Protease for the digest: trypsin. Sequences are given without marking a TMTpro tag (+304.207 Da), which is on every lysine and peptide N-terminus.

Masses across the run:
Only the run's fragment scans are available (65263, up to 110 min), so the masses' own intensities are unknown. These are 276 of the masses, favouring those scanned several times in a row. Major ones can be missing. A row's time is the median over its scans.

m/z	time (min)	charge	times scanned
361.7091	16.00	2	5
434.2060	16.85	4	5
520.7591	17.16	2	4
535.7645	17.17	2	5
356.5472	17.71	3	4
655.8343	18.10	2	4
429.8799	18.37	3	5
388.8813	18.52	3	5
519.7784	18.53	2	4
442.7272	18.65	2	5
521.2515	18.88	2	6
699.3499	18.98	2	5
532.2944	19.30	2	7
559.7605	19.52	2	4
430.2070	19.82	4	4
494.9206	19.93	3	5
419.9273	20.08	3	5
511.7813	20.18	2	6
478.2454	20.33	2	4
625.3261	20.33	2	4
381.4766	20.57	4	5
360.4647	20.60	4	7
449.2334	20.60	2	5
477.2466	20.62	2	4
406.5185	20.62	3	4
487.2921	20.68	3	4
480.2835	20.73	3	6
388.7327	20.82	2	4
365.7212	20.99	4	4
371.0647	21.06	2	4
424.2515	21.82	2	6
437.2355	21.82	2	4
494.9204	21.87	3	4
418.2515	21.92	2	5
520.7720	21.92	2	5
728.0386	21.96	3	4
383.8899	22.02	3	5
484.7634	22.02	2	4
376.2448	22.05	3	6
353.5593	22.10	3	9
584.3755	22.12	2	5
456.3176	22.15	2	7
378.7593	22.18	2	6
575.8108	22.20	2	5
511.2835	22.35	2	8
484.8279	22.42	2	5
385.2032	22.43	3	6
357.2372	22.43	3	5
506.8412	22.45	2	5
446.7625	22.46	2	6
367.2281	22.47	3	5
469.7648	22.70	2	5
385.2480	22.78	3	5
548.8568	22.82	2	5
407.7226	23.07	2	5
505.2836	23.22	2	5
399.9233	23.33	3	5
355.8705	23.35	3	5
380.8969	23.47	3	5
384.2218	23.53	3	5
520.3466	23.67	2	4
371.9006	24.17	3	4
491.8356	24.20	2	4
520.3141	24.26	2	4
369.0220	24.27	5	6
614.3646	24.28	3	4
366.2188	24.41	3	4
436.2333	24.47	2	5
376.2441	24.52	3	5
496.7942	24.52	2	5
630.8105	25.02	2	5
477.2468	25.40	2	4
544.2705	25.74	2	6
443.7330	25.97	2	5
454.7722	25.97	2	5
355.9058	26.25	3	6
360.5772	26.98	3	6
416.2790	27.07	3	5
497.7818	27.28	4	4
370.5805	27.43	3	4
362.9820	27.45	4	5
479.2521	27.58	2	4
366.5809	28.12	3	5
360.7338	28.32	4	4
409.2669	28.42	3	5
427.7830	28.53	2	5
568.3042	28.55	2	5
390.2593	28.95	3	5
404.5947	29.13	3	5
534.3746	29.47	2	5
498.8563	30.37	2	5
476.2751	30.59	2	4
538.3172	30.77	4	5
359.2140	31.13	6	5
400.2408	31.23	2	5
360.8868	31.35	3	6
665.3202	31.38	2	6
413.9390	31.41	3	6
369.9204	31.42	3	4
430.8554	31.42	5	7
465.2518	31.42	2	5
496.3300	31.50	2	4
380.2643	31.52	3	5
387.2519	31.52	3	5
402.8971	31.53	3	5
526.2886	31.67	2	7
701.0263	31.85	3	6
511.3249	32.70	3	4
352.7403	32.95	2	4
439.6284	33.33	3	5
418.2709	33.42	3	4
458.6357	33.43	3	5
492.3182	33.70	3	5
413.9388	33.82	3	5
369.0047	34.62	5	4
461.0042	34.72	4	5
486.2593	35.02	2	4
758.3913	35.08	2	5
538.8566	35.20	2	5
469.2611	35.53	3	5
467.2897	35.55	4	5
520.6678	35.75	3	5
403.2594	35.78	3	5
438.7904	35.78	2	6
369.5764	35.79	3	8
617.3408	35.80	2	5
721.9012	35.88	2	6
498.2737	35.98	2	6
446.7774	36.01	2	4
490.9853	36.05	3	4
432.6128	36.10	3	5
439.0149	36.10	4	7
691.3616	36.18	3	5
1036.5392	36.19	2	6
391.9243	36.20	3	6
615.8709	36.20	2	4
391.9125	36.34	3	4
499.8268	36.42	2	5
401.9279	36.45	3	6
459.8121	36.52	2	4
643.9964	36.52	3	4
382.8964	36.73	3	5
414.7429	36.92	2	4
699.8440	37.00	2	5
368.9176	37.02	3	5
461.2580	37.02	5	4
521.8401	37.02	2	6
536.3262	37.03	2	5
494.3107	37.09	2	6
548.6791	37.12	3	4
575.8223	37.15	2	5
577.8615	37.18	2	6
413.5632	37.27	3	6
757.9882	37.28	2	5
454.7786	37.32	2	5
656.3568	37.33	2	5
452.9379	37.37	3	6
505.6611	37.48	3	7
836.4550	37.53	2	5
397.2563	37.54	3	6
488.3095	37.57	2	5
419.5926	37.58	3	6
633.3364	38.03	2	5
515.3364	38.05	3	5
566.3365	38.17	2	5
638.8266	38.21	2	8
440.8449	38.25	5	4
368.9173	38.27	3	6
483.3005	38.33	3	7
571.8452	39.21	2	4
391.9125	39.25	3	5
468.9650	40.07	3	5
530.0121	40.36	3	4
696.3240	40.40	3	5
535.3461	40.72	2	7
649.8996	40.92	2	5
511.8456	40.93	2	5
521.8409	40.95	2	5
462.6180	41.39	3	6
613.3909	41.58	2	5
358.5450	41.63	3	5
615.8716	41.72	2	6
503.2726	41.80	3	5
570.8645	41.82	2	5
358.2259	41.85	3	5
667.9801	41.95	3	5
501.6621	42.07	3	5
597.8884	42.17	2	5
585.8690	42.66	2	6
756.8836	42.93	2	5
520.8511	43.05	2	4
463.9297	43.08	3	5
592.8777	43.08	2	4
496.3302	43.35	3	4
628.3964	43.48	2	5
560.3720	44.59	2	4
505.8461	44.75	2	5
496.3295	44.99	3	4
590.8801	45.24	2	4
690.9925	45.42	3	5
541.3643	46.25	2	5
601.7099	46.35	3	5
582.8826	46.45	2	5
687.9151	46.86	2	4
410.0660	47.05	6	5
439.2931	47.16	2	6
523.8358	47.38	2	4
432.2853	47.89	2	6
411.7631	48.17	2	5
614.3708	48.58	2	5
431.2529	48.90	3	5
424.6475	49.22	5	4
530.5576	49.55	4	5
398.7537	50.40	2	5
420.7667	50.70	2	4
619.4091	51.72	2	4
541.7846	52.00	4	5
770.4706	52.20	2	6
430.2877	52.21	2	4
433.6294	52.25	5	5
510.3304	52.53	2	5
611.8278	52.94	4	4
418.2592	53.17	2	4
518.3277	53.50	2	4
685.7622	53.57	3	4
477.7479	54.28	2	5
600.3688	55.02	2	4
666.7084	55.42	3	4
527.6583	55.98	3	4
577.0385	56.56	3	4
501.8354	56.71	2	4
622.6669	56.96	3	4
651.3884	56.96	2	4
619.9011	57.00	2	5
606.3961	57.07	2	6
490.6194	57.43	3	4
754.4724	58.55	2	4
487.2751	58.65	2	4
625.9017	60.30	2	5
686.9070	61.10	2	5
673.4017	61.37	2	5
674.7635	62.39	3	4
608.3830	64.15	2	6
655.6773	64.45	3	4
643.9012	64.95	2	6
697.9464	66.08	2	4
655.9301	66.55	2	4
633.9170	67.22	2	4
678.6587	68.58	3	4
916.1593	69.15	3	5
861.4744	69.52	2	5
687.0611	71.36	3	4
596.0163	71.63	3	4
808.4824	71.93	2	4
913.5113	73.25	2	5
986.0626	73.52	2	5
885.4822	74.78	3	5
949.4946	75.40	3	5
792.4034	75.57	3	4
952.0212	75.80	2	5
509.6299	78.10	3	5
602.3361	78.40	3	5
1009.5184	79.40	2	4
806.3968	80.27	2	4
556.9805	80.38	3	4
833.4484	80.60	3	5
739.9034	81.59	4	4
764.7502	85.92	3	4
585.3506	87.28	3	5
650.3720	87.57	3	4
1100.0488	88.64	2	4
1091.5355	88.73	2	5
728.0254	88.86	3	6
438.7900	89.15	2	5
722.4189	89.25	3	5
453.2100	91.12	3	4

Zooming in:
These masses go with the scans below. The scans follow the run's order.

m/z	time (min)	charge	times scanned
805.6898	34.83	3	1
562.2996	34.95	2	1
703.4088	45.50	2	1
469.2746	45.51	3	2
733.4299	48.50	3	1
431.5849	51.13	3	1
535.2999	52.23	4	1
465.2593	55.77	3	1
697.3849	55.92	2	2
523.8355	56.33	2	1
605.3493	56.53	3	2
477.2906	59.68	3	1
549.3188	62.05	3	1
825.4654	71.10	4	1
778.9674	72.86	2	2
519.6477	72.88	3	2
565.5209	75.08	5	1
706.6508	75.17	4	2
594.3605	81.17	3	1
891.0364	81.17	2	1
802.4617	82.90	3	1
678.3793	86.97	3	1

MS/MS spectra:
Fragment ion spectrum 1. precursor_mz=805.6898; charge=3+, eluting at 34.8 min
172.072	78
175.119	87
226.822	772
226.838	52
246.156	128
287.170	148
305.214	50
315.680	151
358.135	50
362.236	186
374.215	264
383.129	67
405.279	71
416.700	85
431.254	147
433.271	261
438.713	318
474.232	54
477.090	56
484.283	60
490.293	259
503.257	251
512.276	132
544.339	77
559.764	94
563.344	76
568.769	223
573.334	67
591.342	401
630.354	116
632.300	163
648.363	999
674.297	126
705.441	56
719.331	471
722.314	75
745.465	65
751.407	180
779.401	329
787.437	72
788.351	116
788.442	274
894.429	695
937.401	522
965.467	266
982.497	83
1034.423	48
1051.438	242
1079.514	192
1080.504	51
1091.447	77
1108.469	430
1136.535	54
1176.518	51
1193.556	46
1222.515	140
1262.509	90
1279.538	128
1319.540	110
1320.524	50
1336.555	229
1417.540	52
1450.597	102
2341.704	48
Peptide candidates:
1. GAGTGMDANGGNGNMSSEEQAR 0.99
Peaks accounted for: 175.119 [y1]; 246.156 [y2]; 374.215 [y3]; 503.257 [y4]; 632.300 [y5]; 719.331 [y6]; 937.401 [y8]; 1051.438 [y9]; 1108.469 [y10]; 1222.515 [y11]; 1279.538 [y12]; 1336.555 [y13]; 1450.597 [y14]; 362.236 [b1]; 433.271 [b2]; 490.293 [b3]; 591.342 [b4]; 648.363 [b5]; 779.401 [b6]; 894.429 [b7]; 965.467 [b8]; 1079.514 [b9]; 1136.535 [b10]; 1193.556 [b11]; 788.351 [y7-H2O]; 1034.423 [y9-NH3]; 1091.447 [y10-NH3]; 1262.509 [y12-NH3]; 573.334 [b4-H2O]; 630.354 [b5-H2O]; 1176.518 [b11-NH3]; 405.279 [a2]; 563.344 [a4]; 751.407 [a6]; 172.072 [int. NG]; 358.135 [int. DANG]; 305.214 [cleaved tag]

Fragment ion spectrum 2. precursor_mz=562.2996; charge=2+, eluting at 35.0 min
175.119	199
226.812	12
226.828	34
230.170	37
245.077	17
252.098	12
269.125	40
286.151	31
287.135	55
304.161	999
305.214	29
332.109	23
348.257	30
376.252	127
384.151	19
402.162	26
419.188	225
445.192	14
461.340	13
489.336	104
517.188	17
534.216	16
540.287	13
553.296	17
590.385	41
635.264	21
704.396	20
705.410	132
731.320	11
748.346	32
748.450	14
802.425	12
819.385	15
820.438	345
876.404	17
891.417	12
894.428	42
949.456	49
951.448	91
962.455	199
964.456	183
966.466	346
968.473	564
Peptide candidates:
1. ALTDDER 0.99
Peaks accounted for: 175.119 [y1]; 304.161 [y2]; 419.188 [y3]; 534.216 [y4]; 635.264 [y5]; 748.346 [y6]; 376.252 [b1]; 489.336 [b2]; 590.385 [b3]; 705.410 [b4]; 820.438 [b5]; 286.151 [y2-H2O]; 287.135 [y2-NH3]; 402.162 [y3-NH3]; 517.188 [y4-NH3]; 731.320 [y6-NH3]; 802.425 [b5-H2O]; 348.257 [a1]; 461.340 [a2]; 553.296 [p-H2O++]; 245.077 [int. DE]; 332.109 [int. TDD]; 445.192 [int. LTDD]; 305.214 [cleaved tag]

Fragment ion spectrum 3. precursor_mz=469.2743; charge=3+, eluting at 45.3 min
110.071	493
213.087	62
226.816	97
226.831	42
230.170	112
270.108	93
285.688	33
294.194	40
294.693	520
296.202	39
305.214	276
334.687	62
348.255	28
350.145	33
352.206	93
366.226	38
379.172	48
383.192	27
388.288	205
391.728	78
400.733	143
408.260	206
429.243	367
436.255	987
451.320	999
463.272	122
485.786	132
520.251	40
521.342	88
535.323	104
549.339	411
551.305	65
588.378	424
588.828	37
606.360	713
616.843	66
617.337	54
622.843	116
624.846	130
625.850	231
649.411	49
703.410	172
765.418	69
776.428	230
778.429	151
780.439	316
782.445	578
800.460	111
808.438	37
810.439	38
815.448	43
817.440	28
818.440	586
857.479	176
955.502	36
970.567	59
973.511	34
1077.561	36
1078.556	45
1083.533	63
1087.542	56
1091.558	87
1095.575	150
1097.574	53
Peptide candidates:
1. MIGPDHK 0.99
Peaks accounted for: 451.320 [y1]; 588.378 [y2]; 294.693 [y2++]; 352.206 [y3++]; 800.460 [y4]; 400.733 [y4++]; 857.479 [y5]; 429.243 [y5++]; 970.567 [y6]; 485.786 [y6++]; 436.255 [b1]; 549.339 [b2]; 606.360 [b3]; 703.410 [b4]; 818.440 [b5]; 955.502 [b6]; 782.445 [y4-H2O]; 391.728 [y4-H2O++]; 408.260 [a1]; 521.342 [a2]; 463.272 [p-H2O+++]; 213.087 [int. PD]; 270.108 [int. GPD]; 350.145 [int. PDH]; 383.192 [int. IGPD]; 110.071 [H immonium]; 305.214 [cleaved tag]

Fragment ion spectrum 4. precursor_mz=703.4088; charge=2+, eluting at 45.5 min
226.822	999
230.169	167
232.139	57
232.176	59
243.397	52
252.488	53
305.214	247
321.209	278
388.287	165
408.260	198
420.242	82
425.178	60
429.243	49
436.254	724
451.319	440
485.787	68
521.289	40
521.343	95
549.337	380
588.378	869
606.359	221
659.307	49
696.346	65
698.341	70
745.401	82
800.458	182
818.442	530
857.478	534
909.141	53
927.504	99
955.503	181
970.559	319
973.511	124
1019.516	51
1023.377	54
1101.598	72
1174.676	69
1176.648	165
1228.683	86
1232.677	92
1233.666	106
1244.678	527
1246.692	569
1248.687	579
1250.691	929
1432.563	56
Same neutral mass as scan 3, at another charge and at about the same time. Recurring here: scan 3's b6, y1, y2, y4, y5, y5++, y6 and y6++.
Peptide candidates:
1. MIGPDHK 0.98
Peaks accounted for: 451.319 [y1]; 588.378 [y2]; 800.458 [y4]; 857.478 [y5]; 429.243 [y5++]; 970.559 [y6]; 485.787 [y6++]; 436.254 [b1]; 549.337 [b2]; 606.359 [b3]; 818.442 [b5]; 955.503 [b6]; 420.242 [y5-H2O++]; 408.260 [a1]; 521.343 [a2]; 927.504 [a6]; 305.214 [cleaved tag]

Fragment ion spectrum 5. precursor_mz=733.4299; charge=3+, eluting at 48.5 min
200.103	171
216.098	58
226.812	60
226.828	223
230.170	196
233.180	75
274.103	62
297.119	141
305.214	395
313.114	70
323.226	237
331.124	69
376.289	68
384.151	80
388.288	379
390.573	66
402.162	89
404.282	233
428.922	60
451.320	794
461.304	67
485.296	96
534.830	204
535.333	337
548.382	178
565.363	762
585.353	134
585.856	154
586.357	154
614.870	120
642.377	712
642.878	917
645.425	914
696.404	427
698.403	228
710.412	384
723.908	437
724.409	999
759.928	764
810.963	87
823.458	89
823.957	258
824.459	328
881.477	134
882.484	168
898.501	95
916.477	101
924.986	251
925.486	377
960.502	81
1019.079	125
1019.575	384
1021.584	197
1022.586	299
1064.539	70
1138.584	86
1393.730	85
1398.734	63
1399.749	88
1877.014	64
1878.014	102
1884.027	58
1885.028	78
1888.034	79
Peptide candidates:
1. VGQESMGAGKPPK 0.98
Peaks accounted for: 451.320 [y1]; 645.425 [y3]; 404.282 [b1]; 461.304 [b2]; 1064.539 [b8]; 376.289 [a1]; 305.214 [cleaved tag]

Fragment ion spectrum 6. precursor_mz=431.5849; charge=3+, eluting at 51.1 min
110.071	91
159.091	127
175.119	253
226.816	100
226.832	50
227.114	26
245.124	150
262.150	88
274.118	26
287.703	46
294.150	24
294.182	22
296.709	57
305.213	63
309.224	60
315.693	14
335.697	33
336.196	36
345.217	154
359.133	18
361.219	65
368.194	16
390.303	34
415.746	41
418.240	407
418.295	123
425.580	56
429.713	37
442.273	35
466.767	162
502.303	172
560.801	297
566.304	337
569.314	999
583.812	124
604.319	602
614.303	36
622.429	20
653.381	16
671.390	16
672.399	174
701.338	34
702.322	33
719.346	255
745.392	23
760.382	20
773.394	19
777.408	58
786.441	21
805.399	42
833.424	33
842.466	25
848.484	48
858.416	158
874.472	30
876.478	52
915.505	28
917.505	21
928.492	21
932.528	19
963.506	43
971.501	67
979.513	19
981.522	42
Peptide candidates:
1. LRDWGVSR 0.99
Peaks accounted for: 175.119 [y1]; 262.150 [y2]; 361.219 [y3]; 418.240 [y4]; 604.319 [y5]; 719.346 [y6]; 418.295 [b1]; 287.703 [b2++]; 345.217 [b3++]; 932.528 [b5]; 466.767 [b5++]; 245.124 [y2-NH3]; 294.150 [y5-NH3++]; 701.338 [y6-H2O]; 702.322 [y6-NH3]; 858.416 [y7-NH3]; 429.713 [y7-NH3++]; 672.399 [b3-NH3]; 915.505 [b5-NH3]; 390.303 [a1]; 425.580 [p-H2O+++]; 359.133 [int. DWG]; 159.091 [W immonium]; 305.213 [cleaved tag]

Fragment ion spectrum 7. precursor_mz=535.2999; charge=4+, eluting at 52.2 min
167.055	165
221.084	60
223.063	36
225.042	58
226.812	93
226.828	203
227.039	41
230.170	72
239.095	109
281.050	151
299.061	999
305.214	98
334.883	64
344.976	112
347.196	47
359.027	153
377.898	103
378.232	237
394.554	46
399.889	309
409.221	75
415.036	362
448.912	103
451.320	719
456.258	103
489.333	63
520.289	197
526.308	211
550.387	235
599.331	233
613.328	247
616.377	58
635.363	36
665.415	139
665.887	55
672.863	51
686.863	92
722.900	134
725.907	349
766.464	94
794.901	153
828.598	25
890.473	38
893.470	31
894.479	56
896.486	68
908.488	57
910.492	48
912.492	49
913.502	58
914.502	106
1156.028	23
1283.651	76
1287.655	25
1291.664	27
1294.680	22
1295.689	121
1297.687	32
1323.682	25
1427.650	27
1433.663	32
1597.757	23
Peptide candidates:
1. QQGHRQWFTDVK 0.99
Peaks accounted for: 451.320 [y1]; 550.387 [y2]; 665.415 [y3]; 766.464 [y4]; 456.258 [b5++]; 520.289 [b6++]; 347.196 [b6+++]; 613.328 [b7++]; 409.221 [b7+++]; 686.863 [b8++]; 794.901 [b10++]; 894.479 [b5-NH3]; 305.214 [cleaved tag]

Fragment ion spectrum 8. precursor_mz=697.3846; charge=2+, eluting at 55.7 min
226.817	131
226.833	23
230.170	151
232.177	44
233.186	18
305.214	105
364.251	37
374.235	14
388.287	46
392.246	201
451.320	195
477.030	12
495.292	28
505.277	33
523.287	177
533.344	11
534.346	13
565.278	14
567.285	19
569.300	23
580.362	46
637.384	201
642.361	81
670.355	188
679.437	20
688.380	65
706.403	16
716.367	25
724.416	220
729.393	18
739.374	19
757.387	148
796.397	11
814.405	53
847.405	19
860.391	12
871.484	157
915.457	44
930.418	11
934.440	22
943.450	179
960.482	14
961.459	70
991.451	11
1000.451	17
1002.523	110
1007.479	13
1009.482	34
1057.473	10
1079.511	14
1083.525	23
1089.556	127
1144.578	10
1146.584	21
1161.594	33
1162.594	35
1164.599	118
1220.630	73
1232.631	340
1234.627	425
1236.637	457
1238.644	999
Peptide candidates:
1. SMFSGEK 0.99
Peaks accounted for: 451.320 [y1]; 580.362 [y2]; 637.384 [y3]; 724.416 [y4]; 871.484 [y5]; 1002.523 [y6]; 392.246 [b1]; 523.287 [b2]; 670.355 [b3]; 757.387 [b4]; 814.405 [b5]; 943.450 [b6]; 706.403 [y4-H2O]; 505.277 [b2-H2O]; 739.374 [b4-H2O]; 796.397 [b5-H2O]; 364.251 [a1]; 495.292 [a2]; 642.361 [a3]; 729.393 [a4]; 915.457 [a6]; 688.380 [p-H2O++]; 305.214 [cleaved tag]

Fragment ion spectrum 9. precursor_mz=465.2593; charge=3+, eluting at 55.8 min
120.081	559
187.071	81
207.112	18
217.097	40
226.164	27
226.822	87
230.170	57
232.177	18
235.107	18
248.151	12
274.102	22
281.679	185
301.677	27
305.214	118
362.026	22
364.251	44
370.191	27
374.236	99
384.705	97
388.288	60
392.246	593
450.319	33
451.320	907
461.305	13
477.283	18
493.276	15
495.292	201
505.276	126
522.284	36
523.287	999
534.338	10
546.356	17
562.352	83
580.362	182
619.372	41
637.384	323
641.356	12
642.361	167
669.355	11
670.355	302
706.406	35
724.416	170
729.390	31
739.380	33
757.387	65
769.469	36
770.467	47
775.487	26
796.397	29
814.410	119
Same neutral mass as scan 8, at another charge and at about the same time. Shared peaks include scan 8's b2, b3, b4, b5, y1, y2, y3 and y4.
Peptide candidates:
1. SMFSGEK 0.99
Peaks accounted for: 451.320 [y1]; 226.164 [y1++]; 580.362 [y2]; 637.384 [y3]; 724.416 [y4]; 392.246 [b1]; 523.287 [b2]; 670.355 [b3]; 757.387 [b4]; 814.410 [b5]; 562.352 [y2-H2O]; 281.679 [y2-H2O++]; 619.372 [y3-H2O]; 706.406 [y4-H2O]; 505.276 [b2-H2O]; 739.380 [b4-H2O]; 796.397 [b5-H2O]; 364.251 [a1]; 495.292 [a2]; 642.361 [a3]; 729.390 [a4]; 187.071 [int. GE]; 207.112 [int. FS-CO]; 217.097 [int. FS-H2O]; 235.107 [int. FS]; 274.102 [int. SGE]; 120.081 [F immonium]; 305.214 [cleaved tag]

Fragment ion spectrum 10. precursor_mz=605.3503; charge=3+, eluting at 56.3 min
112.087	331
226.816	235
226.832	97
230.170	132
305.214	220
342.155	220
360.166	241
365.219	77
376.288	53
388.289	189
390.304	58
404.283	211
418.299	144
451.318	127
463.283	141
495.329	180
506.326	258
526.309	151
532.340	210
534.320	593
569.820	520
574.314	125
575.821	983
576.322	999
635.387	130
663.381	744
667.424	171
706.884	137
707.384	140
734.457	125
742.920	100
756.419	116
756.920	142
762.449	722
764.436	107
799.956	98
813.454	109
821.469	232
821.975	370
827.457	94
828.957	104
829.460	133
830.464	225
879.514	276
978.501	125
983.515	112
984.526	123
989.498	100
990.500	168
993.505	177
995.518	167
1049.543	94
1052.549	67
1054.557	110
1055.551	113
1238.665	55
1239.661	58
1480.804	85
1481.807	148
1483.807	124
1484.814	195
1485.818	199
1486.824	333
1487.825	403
Peptide candidates: unknown

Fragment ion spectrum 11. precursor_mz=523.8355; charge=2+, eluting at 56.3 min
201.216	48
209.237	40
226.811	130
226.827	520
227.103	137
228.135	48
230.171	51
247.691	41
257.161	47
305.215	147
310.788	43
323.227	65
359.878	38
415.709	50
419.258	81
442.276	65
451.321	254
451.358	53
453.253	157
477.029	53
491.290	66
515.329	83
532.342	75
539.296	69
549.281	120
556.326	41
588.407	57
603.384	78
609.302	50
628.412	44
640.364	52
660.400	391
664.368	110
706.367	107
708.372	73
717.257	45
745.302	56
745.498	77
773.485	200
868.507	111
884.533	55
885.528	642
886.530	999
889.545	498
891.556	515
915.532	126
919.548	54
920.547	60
Peptide candidates:
1. NLAGIVR 0.90
Peaks accounted for: 515.329 [y5]; 628.412 [y6]; 419.258 [b1]; 532.342 [b2]; 603.384 [b3]; 660.400 [b4]; 773.485 [b5]; 257.161 [y2-NH3]; 305.215 [cleaved tag]

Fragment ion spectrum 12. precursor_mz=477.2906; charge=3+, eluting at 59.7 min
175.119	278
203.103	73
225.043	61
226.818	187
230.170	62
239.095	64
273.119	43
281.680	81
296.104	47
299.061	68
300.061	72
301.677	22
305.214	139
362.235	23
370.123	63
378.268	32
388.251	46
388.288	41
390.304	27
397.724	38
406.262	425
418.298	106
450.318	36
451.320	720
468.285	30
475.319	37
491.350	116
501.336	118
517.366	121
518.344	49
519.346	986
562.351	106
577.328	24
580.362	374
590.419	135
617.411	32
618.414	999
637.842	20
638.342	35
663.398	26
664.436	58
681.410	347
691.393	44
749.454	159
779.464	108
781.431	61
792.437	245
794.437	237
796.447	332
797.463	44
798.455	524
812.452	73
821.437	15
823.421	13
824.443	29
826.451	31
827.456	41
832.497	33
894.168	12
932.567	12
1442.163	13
Peptide candidates:
1. TLVMTEK 0.99
Peaks accounted for: 451.320 [y1]; 580.362 [y2]; 681.410 [y3]; 812.452 [y4]; 406.262 [b1]; 519.346 [b2]; 618.414 [b3]; 749.454 [b4]; 562.351 [y2-H2O]; 281.680 [y2-H2O++]; 663.398 [y3-H2O]; 794.437 [y4-H2O]; 397.724 [y4-H2O++]; 501.336 [b2-H2O]; 832.497 [b5-H2O]; 378.268 [a1]; 491.350 [a2]; 590.419 [a3]; 305.214 [cleaved tag]

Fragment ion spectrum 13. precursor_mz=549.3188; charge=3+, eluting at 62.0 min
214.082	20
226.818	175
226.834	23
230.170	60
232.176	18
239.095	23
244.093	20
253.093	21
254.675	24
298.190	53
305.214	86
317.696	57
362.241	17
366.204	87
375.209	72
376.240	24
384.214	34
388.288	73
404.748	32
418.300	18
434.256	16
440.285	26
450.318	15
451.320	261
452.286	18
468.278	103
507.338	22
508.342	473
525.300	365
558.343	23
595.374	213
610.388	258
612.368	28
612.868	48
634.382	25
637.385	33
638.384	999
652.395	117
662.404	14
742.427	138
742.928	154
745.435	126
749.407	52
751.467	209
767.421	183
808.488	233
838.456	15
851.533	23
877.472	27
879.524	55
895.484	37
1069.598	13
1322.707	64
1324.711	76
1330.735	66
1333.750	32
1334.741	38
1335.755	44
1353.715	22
Peptide candidates:
1. YGLIGAN[Deamidated]GSGK 0.99
Peaks accounted for: 451.320 [y1]; 508.342 [y2]; 254.675 [y2++]; 595.374 [y3]; 298.190 [y3++]; 652.395 [y4]; 767.421 [y5]; 384.214 [y5++]; 838.456 [y6]; 895.484 [y7]; 468.278 [b1]; 525.300 [b2]; 638.384 [b3]; 751.467 [b4]; 808.488 [b5]; 879.524 [b6]; 634.382 [y4-H2O]; 317.696 [y4-H2O++]; 749.407 [y5-H2O]; 375.209 [y5-H2O++]; 877.472 [y7-H2O]; 440.285 [a1]; 610.388 [a3]; 851.533 [a6]; 244.093 [int. GAN[Deamidated]]; 305.214 [cleaved tag]

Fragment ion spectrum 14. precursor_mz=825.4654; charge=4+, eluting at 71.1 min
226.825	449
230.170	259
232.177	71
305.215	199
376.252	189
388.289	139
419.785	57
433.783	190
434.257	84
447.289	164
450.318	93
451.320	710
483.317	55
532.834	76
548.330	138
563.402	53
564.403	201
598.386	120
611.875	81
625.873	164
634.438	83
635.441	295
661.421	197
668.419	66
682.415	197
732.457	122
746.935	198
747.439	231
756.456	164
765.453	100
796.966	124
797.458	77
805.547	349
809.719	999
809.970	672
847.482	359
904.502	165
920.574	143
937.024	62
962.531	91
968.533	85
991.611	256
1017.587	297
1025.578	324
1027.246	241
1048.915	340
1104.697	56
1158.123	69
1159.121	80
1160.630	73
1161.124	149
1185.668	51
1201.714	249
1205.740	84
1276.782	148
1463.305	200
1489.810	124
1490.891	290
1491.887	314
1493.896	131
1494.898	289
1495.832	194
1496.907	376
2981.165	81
Peptide candidates:
1. EKPTWLEVDAGKM[Oxidation]EGTFK 0.99
Peaks accounted for: 451.320 [y1]; 598.386 [y2]; 756.456 [y4]; 434.257 [b1]; 433.783 [b2++]; 532.834 [b4++]; 625.873 [b5++]; 682.415 [b6++]; 746.935 [b7++]; 968.533 [y6-CH4SO]; 305.215 [cleaved tag]; 747.439 [b7++ 13C]

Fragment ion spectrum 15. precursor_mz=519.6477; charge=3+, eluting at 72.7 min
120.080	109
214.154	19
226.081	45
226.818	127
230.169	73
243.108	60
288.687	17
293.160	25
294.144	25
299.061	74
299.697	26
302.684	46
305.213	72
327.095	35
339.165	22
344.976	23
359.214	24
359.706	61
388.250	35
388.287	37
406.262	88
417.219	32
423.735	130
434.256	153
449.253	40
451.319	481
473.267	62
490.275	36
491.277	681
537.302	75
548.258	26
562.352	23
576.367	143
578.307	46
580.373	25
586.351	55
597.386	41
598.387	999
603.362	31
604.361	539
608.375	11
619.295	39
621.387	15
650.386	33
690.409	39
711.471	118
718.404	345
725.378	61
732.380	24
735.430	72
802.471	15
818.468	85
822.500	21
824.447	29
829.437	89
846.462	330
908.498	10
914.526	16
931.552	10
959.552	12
Peptide candidates:
1. EGLNQIFK 0.85
2. EGLNQLFK 0.15
These differ only by I and L, which have the same mass.
Peaks accounted for (top candidate): 451.319 [y1]; 598.387 [y2]; 299.697 [y2++]; 711.471 [y3]; 434.256 [b1]; 491.277 [b2]; 604.361 [b3]; 718.404 [b4]; 846.462 [b5]; 959.552 [b6]; 580.373 [y2-H2O]; 822.500 [y4-NH3]; 473.267 [b2-H2O]; 586.351 [b3-H2O]; 829.437 [b5-NH3]; 406.262 [a1]; 576.367 [a3]; 690.409 [a4]; 818.468 [a5]; 931.552 [a6]; 243.108 [int. NQ]; 120.080 [F immonium]; 305.213 [cleaved tag]

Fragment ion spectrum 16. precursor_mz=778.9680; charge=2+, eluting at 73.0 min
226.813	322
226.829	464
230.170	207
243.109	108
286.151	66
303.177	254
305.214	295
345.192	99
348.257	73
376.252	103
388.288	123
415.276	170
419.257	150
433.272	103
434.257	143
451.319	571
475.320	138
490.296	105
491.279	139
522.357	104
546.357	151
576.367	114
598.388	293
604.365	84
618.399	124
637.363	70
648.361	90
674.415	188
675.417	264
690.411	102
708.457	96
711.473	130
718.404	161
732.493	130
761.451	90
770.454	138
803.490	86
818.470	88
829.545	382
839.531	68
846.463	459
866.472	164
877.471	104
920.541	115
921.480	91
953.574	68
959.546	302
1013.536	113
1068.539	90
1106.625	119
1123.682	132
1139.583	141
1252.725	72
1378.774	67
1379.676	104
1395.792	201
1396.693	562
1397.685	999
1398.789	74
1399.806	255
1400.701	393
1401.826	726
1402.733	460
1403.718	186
Same neutral mass as scan 15, in a different charge state and at about the same time. Recurring here: that scan's b2, b3, b4, b5, b6, y1, y2 and y3.
Peptide candidates:
1. EGLNQIFK 0.85
2. EGLNQLFK 0.15
These differ only by I and L, which have the same mass.
Peaks accounted for (top candidate): 451.319 [y1]; 598.388 [y2]; 711.473 [y3]; 839.531 [y4]; 953.574 [y5]; 1123.682 [y7]; 434.257 [b1]; 491.279 [b2]; 604.365 [b3]; 718.404 [b4]; 846.463 [b5]; 959.546 [b6]; 1106.625 [b7]; 576.367 [a3]; 690.411 [a4]; 818.470 [a5]; 770.454 [p-NH3++]; 305.214 [cleaved tag]
Apparently also in the isolation window: NAFSAAFLEQR, 2+, precursor 779.42. Ions: 303.177 [y2]; 490.296 [b2]; 637.363 [b3]; 866.472 [b6]; 921.480 [y8]; 1013.536 [b7]; 1139.583 [y10]

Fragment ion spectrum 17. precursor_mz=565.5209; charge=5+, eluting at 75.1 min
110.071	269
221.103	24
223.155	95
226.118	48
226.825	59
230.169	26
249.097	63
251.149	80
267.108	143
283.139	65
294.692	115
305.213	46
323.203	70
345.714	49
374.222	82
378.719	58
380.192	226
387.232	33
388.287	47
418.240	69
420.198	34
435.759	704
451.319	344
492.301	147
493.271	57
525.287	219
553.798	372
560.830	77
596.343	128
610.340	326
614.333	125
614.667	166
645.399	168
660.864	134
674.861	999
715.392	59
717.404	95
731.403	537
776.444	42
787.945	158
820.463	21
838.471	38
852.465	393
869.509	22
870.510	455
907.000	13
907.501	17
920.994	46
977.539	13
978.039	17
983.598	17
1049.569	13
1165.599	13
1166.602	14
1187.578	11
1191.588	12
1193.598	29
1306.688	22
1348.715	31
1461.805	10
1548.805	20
Peptide candidates:
1. AGTRFPDGLELIEHIPQGHK 0.99
Peaks accounted for: 451.319 [y1]; 294.692 [y2++]; 645.399 [y3]; 323.203 [y3++]; 387.232 [y4++]; 870.510 [y5]; 435.759 [y5++]; 983.598 [y6]; 492.301 [y6++]; 560.830 [y7++]; 374.222 [y7+++]; 345.714 [b4++]; 1049.569 [b7]; 525.287 [b7++]; 553.798 [b8++]; 610.340 [b9++]; 1348.715 [b10]; 674.861 [b10++]; 1461.805 [b11]; 731.403 [b11++]; 787.945 [b12++]; 852.465 [b13++]; 920.994 [b14++]; 614.333 [b14+++]; 977.539 [b15++]; 378.719 [y4-NH3++]; 820.463 [b5-NH3]; 223.155 [int. HI-CO]; 226.118 [int. PQ]; 249.097 [int. EH-H2O]; 251.149 [int. HI]; 267.108 [int. EH]; 283.139 [int. PQG]; 380.192 [int. IEH]; 420.198 [int. PQGH]; 110.071 [H immonium]; 305.213 [cleaved tag]; 614.667 [b14+++ 13C]; 978.039 [b15++ 13C]

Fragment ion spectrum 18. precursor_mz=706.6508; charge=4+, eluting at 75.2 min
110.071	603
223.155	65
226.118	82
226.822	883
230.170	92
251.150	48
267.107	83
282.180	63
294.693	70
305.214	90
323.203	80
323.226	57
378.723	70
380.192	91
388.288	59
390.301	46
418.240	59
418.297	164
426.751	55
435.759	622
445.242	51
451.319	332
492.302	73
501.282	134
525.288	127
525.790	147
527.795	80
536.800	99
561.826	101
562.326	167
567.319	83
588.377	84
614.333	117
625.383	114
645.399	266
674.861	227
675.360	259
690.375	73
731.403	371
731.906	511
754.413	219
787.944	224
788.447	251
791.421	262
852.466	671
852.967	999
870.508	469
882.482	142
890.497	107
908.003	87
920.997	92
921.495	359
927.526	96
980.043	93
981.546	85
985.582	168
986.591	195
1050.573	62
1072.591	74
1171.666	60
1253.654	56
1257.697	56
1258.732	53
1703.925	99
The same neutral mass as scan 17, in a different charge state and at about the same time. The peaks in common include that scan's b14+++, y1, y2++, y3, y3++, y5, y5++ and y6++.
Peptide candidates:
1. AGTRFPDGLELIEHIPQGHK 0.99
Peaks accounted for: 451.319 [y1]; 588.377 [y2]; 294.693 [y2++]; 645.399 [y3]; 323.203 [y3++]; 870.508 [y5]; 435.759 [y5++]; 492.302 [y6++]; 525.288 [b7++]; 674.861 [b10++]; 731.403 [b11++]; 787.944 [b12++]; 1703.925 [b13]; 852.466 [b13++]; 920.997 [b14++]; 614.333 [b14+++]; 378.723 [y4-NH3++]; 380.192 [int. IEH]; 110.071 [H immonium]; 305.214 [cleaved tag]; 525.790 [b7++ 13C]; 675.360 [b10++ 13C]; 731.906 [b11++ 13C]; 788.447 [b12++ 13C]; 852.967 [b13++ 13C]

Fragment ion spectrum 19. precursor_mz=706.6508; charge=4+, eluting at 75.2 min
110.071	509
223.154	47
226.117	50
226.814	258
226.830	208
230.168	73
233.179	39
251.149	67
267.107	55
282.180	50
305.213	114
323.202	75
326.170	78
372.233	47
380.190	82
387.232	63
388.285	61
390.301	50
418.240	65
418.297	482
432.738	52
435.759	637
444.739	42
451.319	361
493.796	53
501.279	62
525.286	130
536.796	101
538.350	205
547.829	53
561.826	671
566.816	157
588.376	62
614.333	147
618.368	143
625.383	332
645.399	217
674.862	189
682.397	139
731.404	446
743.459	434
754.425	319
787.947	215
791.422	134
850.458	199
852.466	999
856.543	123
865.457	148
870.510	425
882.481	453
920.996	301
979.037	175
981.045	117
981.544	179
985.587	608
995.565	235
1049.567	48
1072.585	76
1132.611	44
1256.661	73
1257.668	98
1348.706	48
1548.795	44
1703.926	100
The same precursor as scan 18 and at about the same time. Shared peaks include that scan's b14++, b14+++, y1, y2, y3, y3++, y5 and y5++.
Peptide candidates:
1. AGTRFPDGLELIEHIPQGHK 0.99
Peaks accounted for: 451.319 [y1]; 588.376 [y2]; 645.399 [y3]; 323.202 [y3++]; 387.232 [y4++]; 870.510 [y5]; 435.759 [y5++]; 1049.567 [b7]; 525.286 [b7++]; 1348.706 [b10]; 674.862 [b10++]; 731.404 [b11++]; 787.947 [b12++]; 1703.926 [b13]; 852.466 [b13++]; 920.996 [b14++]; 614.333 [b14+++]; 223.154 [int. HI-CO]; 226.117 [int. PQ]; 251.149 [int. HI]; 267.107 [int. EH]; 380.190 [int. IEH]; 110.071 [H immonium]; 305.213 [cleaved tag]

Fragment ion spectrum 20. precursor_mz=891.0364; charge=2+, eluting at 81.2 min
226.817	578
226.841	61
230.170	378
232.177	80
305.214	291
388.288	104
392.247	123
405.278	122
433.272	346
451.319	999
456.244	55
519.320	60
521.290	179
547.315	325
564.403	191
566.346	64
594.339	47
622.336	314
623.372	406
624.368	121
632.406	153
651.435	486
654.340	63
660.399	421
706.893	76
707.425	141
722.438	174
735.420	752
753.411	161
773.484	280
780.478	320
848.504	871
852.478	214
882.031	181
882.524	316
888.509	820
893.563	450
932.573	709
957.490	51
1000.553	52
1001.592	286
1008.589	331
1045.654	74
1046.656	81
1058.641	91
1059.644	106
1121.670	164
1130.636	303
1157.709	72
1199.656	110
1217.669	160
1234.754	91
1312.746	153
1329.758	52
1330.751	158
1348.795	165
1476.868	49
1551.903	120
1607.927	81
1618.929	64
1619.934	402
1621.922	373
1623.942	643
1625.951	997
Peptide candidates:
1. QNLLDIESLK 0.99
Peaks accounted for: 451.319 [y1]; 564.403 [y2]; 651.435 [y3]; 780.478 [y4]; 893.563 [y5]; 1008.589 [y6]; 1121.670 [y7]; 1234.754 [y8]; 1348.795 [y9]; 433.272 [b1]; 547.315 [b2]; 660.399 [b3]; 773.484 [b4]; 888.509 [b5]; 1001.592 [b6]; 1130.636 [b7]; 1217.669 [b8]; 1330.751 [b9]; 1199.656 [b8-H2O]; 1312.746 [b9-H2O]; 405.278 [a1]; 519.320 [a2]; 632.406 [a3]; 882.031 [p-H2O++]; 882.524 [p-NH3++]; 456.244 [int. NLLD]; 305.214 [cleaved tag]
Apparently also in the isolation window: SETLLPLVGDK, 2+, precursor 890.54. Ions: 521.290 [b2]; 566.346 [y2]; 622.336 [b3]; 722.438 [y4]; 735.420 [b4]; 848.504 [b5]; 932.573 [y6]; 1045.654 [y7]; 1058.641 [b7]; 1157.709 [b8]; 1329.758 [b10]

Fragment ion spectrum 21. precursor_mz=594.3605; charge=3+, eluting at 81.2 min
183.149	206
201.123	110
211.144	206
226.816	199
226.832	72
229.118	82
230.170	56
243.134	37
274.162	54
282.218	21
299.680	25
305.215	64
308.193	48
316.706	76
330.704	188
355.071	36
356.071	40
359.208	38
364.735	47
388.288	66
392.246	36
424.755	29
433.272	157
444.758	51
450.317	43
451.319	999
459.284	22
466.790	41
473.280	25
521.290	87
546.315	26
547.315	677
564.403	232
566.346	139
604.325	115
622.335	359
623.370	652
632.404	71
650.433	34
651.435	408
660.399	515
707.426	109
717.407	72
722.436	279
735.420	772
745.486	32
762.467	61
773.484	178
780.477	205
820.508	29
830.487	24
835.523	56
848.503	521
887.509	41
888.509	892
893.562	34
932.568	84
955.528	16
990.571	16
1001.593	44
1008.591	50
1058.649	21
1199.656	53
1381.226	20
The same neutral mass as scan 20, at another charge and at about the same time. The peaks in common include that scan's b5, b6, y1, y2, y3, y4, y5 and y6.
Peptide candidates:
1. QNLLDIESLK 0.99
Peaks accounted for: 451.319 [y1]; 564.403 [y2]; 651.435 [y3]; 780.477 [y4]; 893.562 [y5]; 1008.591 [y6]; 433.272 [b1]; 547.315 [b2]; 660.399 [b3]; 773.484 [b4]; 888.509 [b5]; 1001.593 [b6]; 762.467 [y4-H2O]; 990.571 [y6-H2O]; 1199.656 [b8-H2O]; 632.404 [a3]; 745.486 [a4]; 201.123 [int. SL]; 229.118 [int. LD]; 243.134 [int. IE]; 305.215 [cleaved tag]
Apparently also in the isolation window: SETLLPLVGDK, 3+, precursor 594.03. Ions: 521.290 [b2]; 566.346 [y2]; 622.335 [b3]; 623.370 [y3]; 722.436 [y4]; 735.420 [b4]; 835.523 [y5]; 848.503 [b5]; 932.568 [y6]

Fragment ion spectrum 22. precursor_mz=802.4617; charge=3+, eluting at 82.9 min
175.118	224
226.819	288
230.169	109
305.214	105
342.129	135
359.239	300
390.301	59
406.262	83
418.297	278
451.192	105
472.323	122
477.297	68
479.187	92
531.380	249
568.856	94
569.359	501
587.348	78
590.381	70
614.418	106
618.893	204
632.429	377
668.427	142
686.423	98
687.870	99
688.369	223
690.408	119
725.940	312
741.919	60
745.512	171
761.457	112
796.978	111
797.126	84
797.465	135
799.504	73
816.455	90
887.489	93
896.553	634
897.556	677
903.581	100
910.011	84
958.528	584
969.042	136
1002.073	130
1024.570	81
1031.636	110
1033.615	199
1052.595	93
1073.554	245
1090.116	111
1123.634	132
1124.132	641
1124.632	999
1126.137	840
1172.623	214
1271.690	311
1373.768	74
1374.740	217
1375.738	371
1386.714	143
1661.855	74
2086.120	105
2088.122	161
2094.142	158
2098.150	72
Peptide candidates:
1. IITIGTQPEDHPIVLDIAR 0.99
Peaks accounted for: 175.118 [y1]; 359.239 [y3]; 587.348 [y5]; 686.423 [y6]; 799.504 [y7]; 896.553 [y8]; 1033.615 [y9]; 1374.740 [y12]; 687.870 [y12++]; 418.297 [b1]; 531.380 [b2]; 632.429 [b3]; 745.512 [b4]; 903.581 [b6]; 1031.636 [b7]; 910.011 [b14++]; 614.418 [b3-H2O]; 390.301 [a1]; 342.129 [int. PED]; 479.187 [int. PEDH]; 305.214 [cleaved tag]; 897.556 [y8 13C]

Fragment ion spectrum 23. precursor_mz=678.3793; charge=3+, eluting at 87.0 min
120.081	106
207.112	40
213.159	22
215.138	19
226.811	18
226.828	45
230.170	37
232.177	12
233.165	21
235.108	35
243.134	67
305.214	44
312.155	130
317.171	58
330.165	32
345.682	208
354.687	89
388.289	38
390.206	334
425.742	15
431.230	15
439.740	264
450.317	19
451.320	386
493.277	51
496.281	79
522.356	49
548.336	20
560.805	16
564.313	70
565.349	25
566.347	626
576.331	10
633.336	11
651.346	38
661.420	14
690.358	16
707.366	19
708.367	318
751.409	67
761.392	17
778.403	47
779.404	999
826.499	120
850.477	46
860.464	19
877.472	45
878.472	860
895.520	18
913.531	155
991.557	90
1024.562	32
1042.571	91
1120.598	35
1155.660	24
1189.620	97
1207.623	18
Peptide candidates:
1. GMASGAVIESFLDK 0.99
Peaks accounted for: 451.320 [y1]; 566.347 [y2]; 826.499 [y4]; 913.531 [y5]; 1042.571 [y6]; 1155.660 [y7]; 493.277 [b2]; 564.313 [b3]; 651.346 [b4]; 708.367 [b5]; 779.404 [b6]; 878.472 [b7]; 991.557 [b8]; 1120.598 [b9]; 1207.623 [b10]; 548.336 [y2-H2O]; 661.420 [y3-H2O]; 895.520 [y5-H2O]; 1024.562 [y6-H2O]; 633.336 [b4-H2O]; 690.358 [b5-H2O]; 761.392 [b6-H2O]; 860.464 [b7-H2O]; 1189.620 [b10-H2O]; 751.409 [a6]; 850.477 [a7]; 207.112 [int. SF-CO]; 213.159 [int. VI]; 215.138 [int. IE-CO]; 235.108 [int. SF]; 243.134 [int. IE]; 312.155 [int. IES-H2O]; 330.165 [int. IES]; 120.081 [F immonium]; 305.214 [cleaved tag]

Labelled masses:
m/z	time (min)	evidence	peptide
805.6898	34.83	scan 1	GAGTGMDANGGNGNMSSEEQAR
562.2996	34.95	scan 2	ALTDDER
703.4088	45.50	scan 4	MIGPDHK
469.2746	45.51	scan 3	MIGPDHK
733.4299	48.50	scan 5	VGQESMGAGKPPK
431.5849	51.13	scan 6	LRDWGVSR
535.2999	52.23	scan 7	QQGHRQWFTDVK
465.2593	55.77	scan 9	SMFSGEK
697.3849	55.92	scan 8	SMFSGEK
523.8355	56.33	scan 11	NLAGIVR
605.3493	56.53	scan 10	no label
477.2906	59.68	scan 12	TLVMTEK
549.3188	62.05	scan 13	YGLIGAN[Deamidated]GSGK
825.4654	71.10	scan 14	EKPTWLEVDAGKM[Oxidation]EGTFK
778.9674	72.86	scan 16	EGLNQIFK
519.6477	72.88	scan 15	EGLNQIFK
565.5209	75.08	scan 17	AGTRFPDGLELIEHIPQGHK
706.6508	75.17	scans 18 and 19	AGTRFPDGLELIEHIPQGHK
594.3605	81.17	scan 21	QNLLDIESLK
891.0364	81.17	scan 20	QNLLDIESLK
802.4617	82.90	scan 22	IITIGTQPEDHPIVLDIAR
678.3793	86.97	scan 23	GMASGAVIESFLDK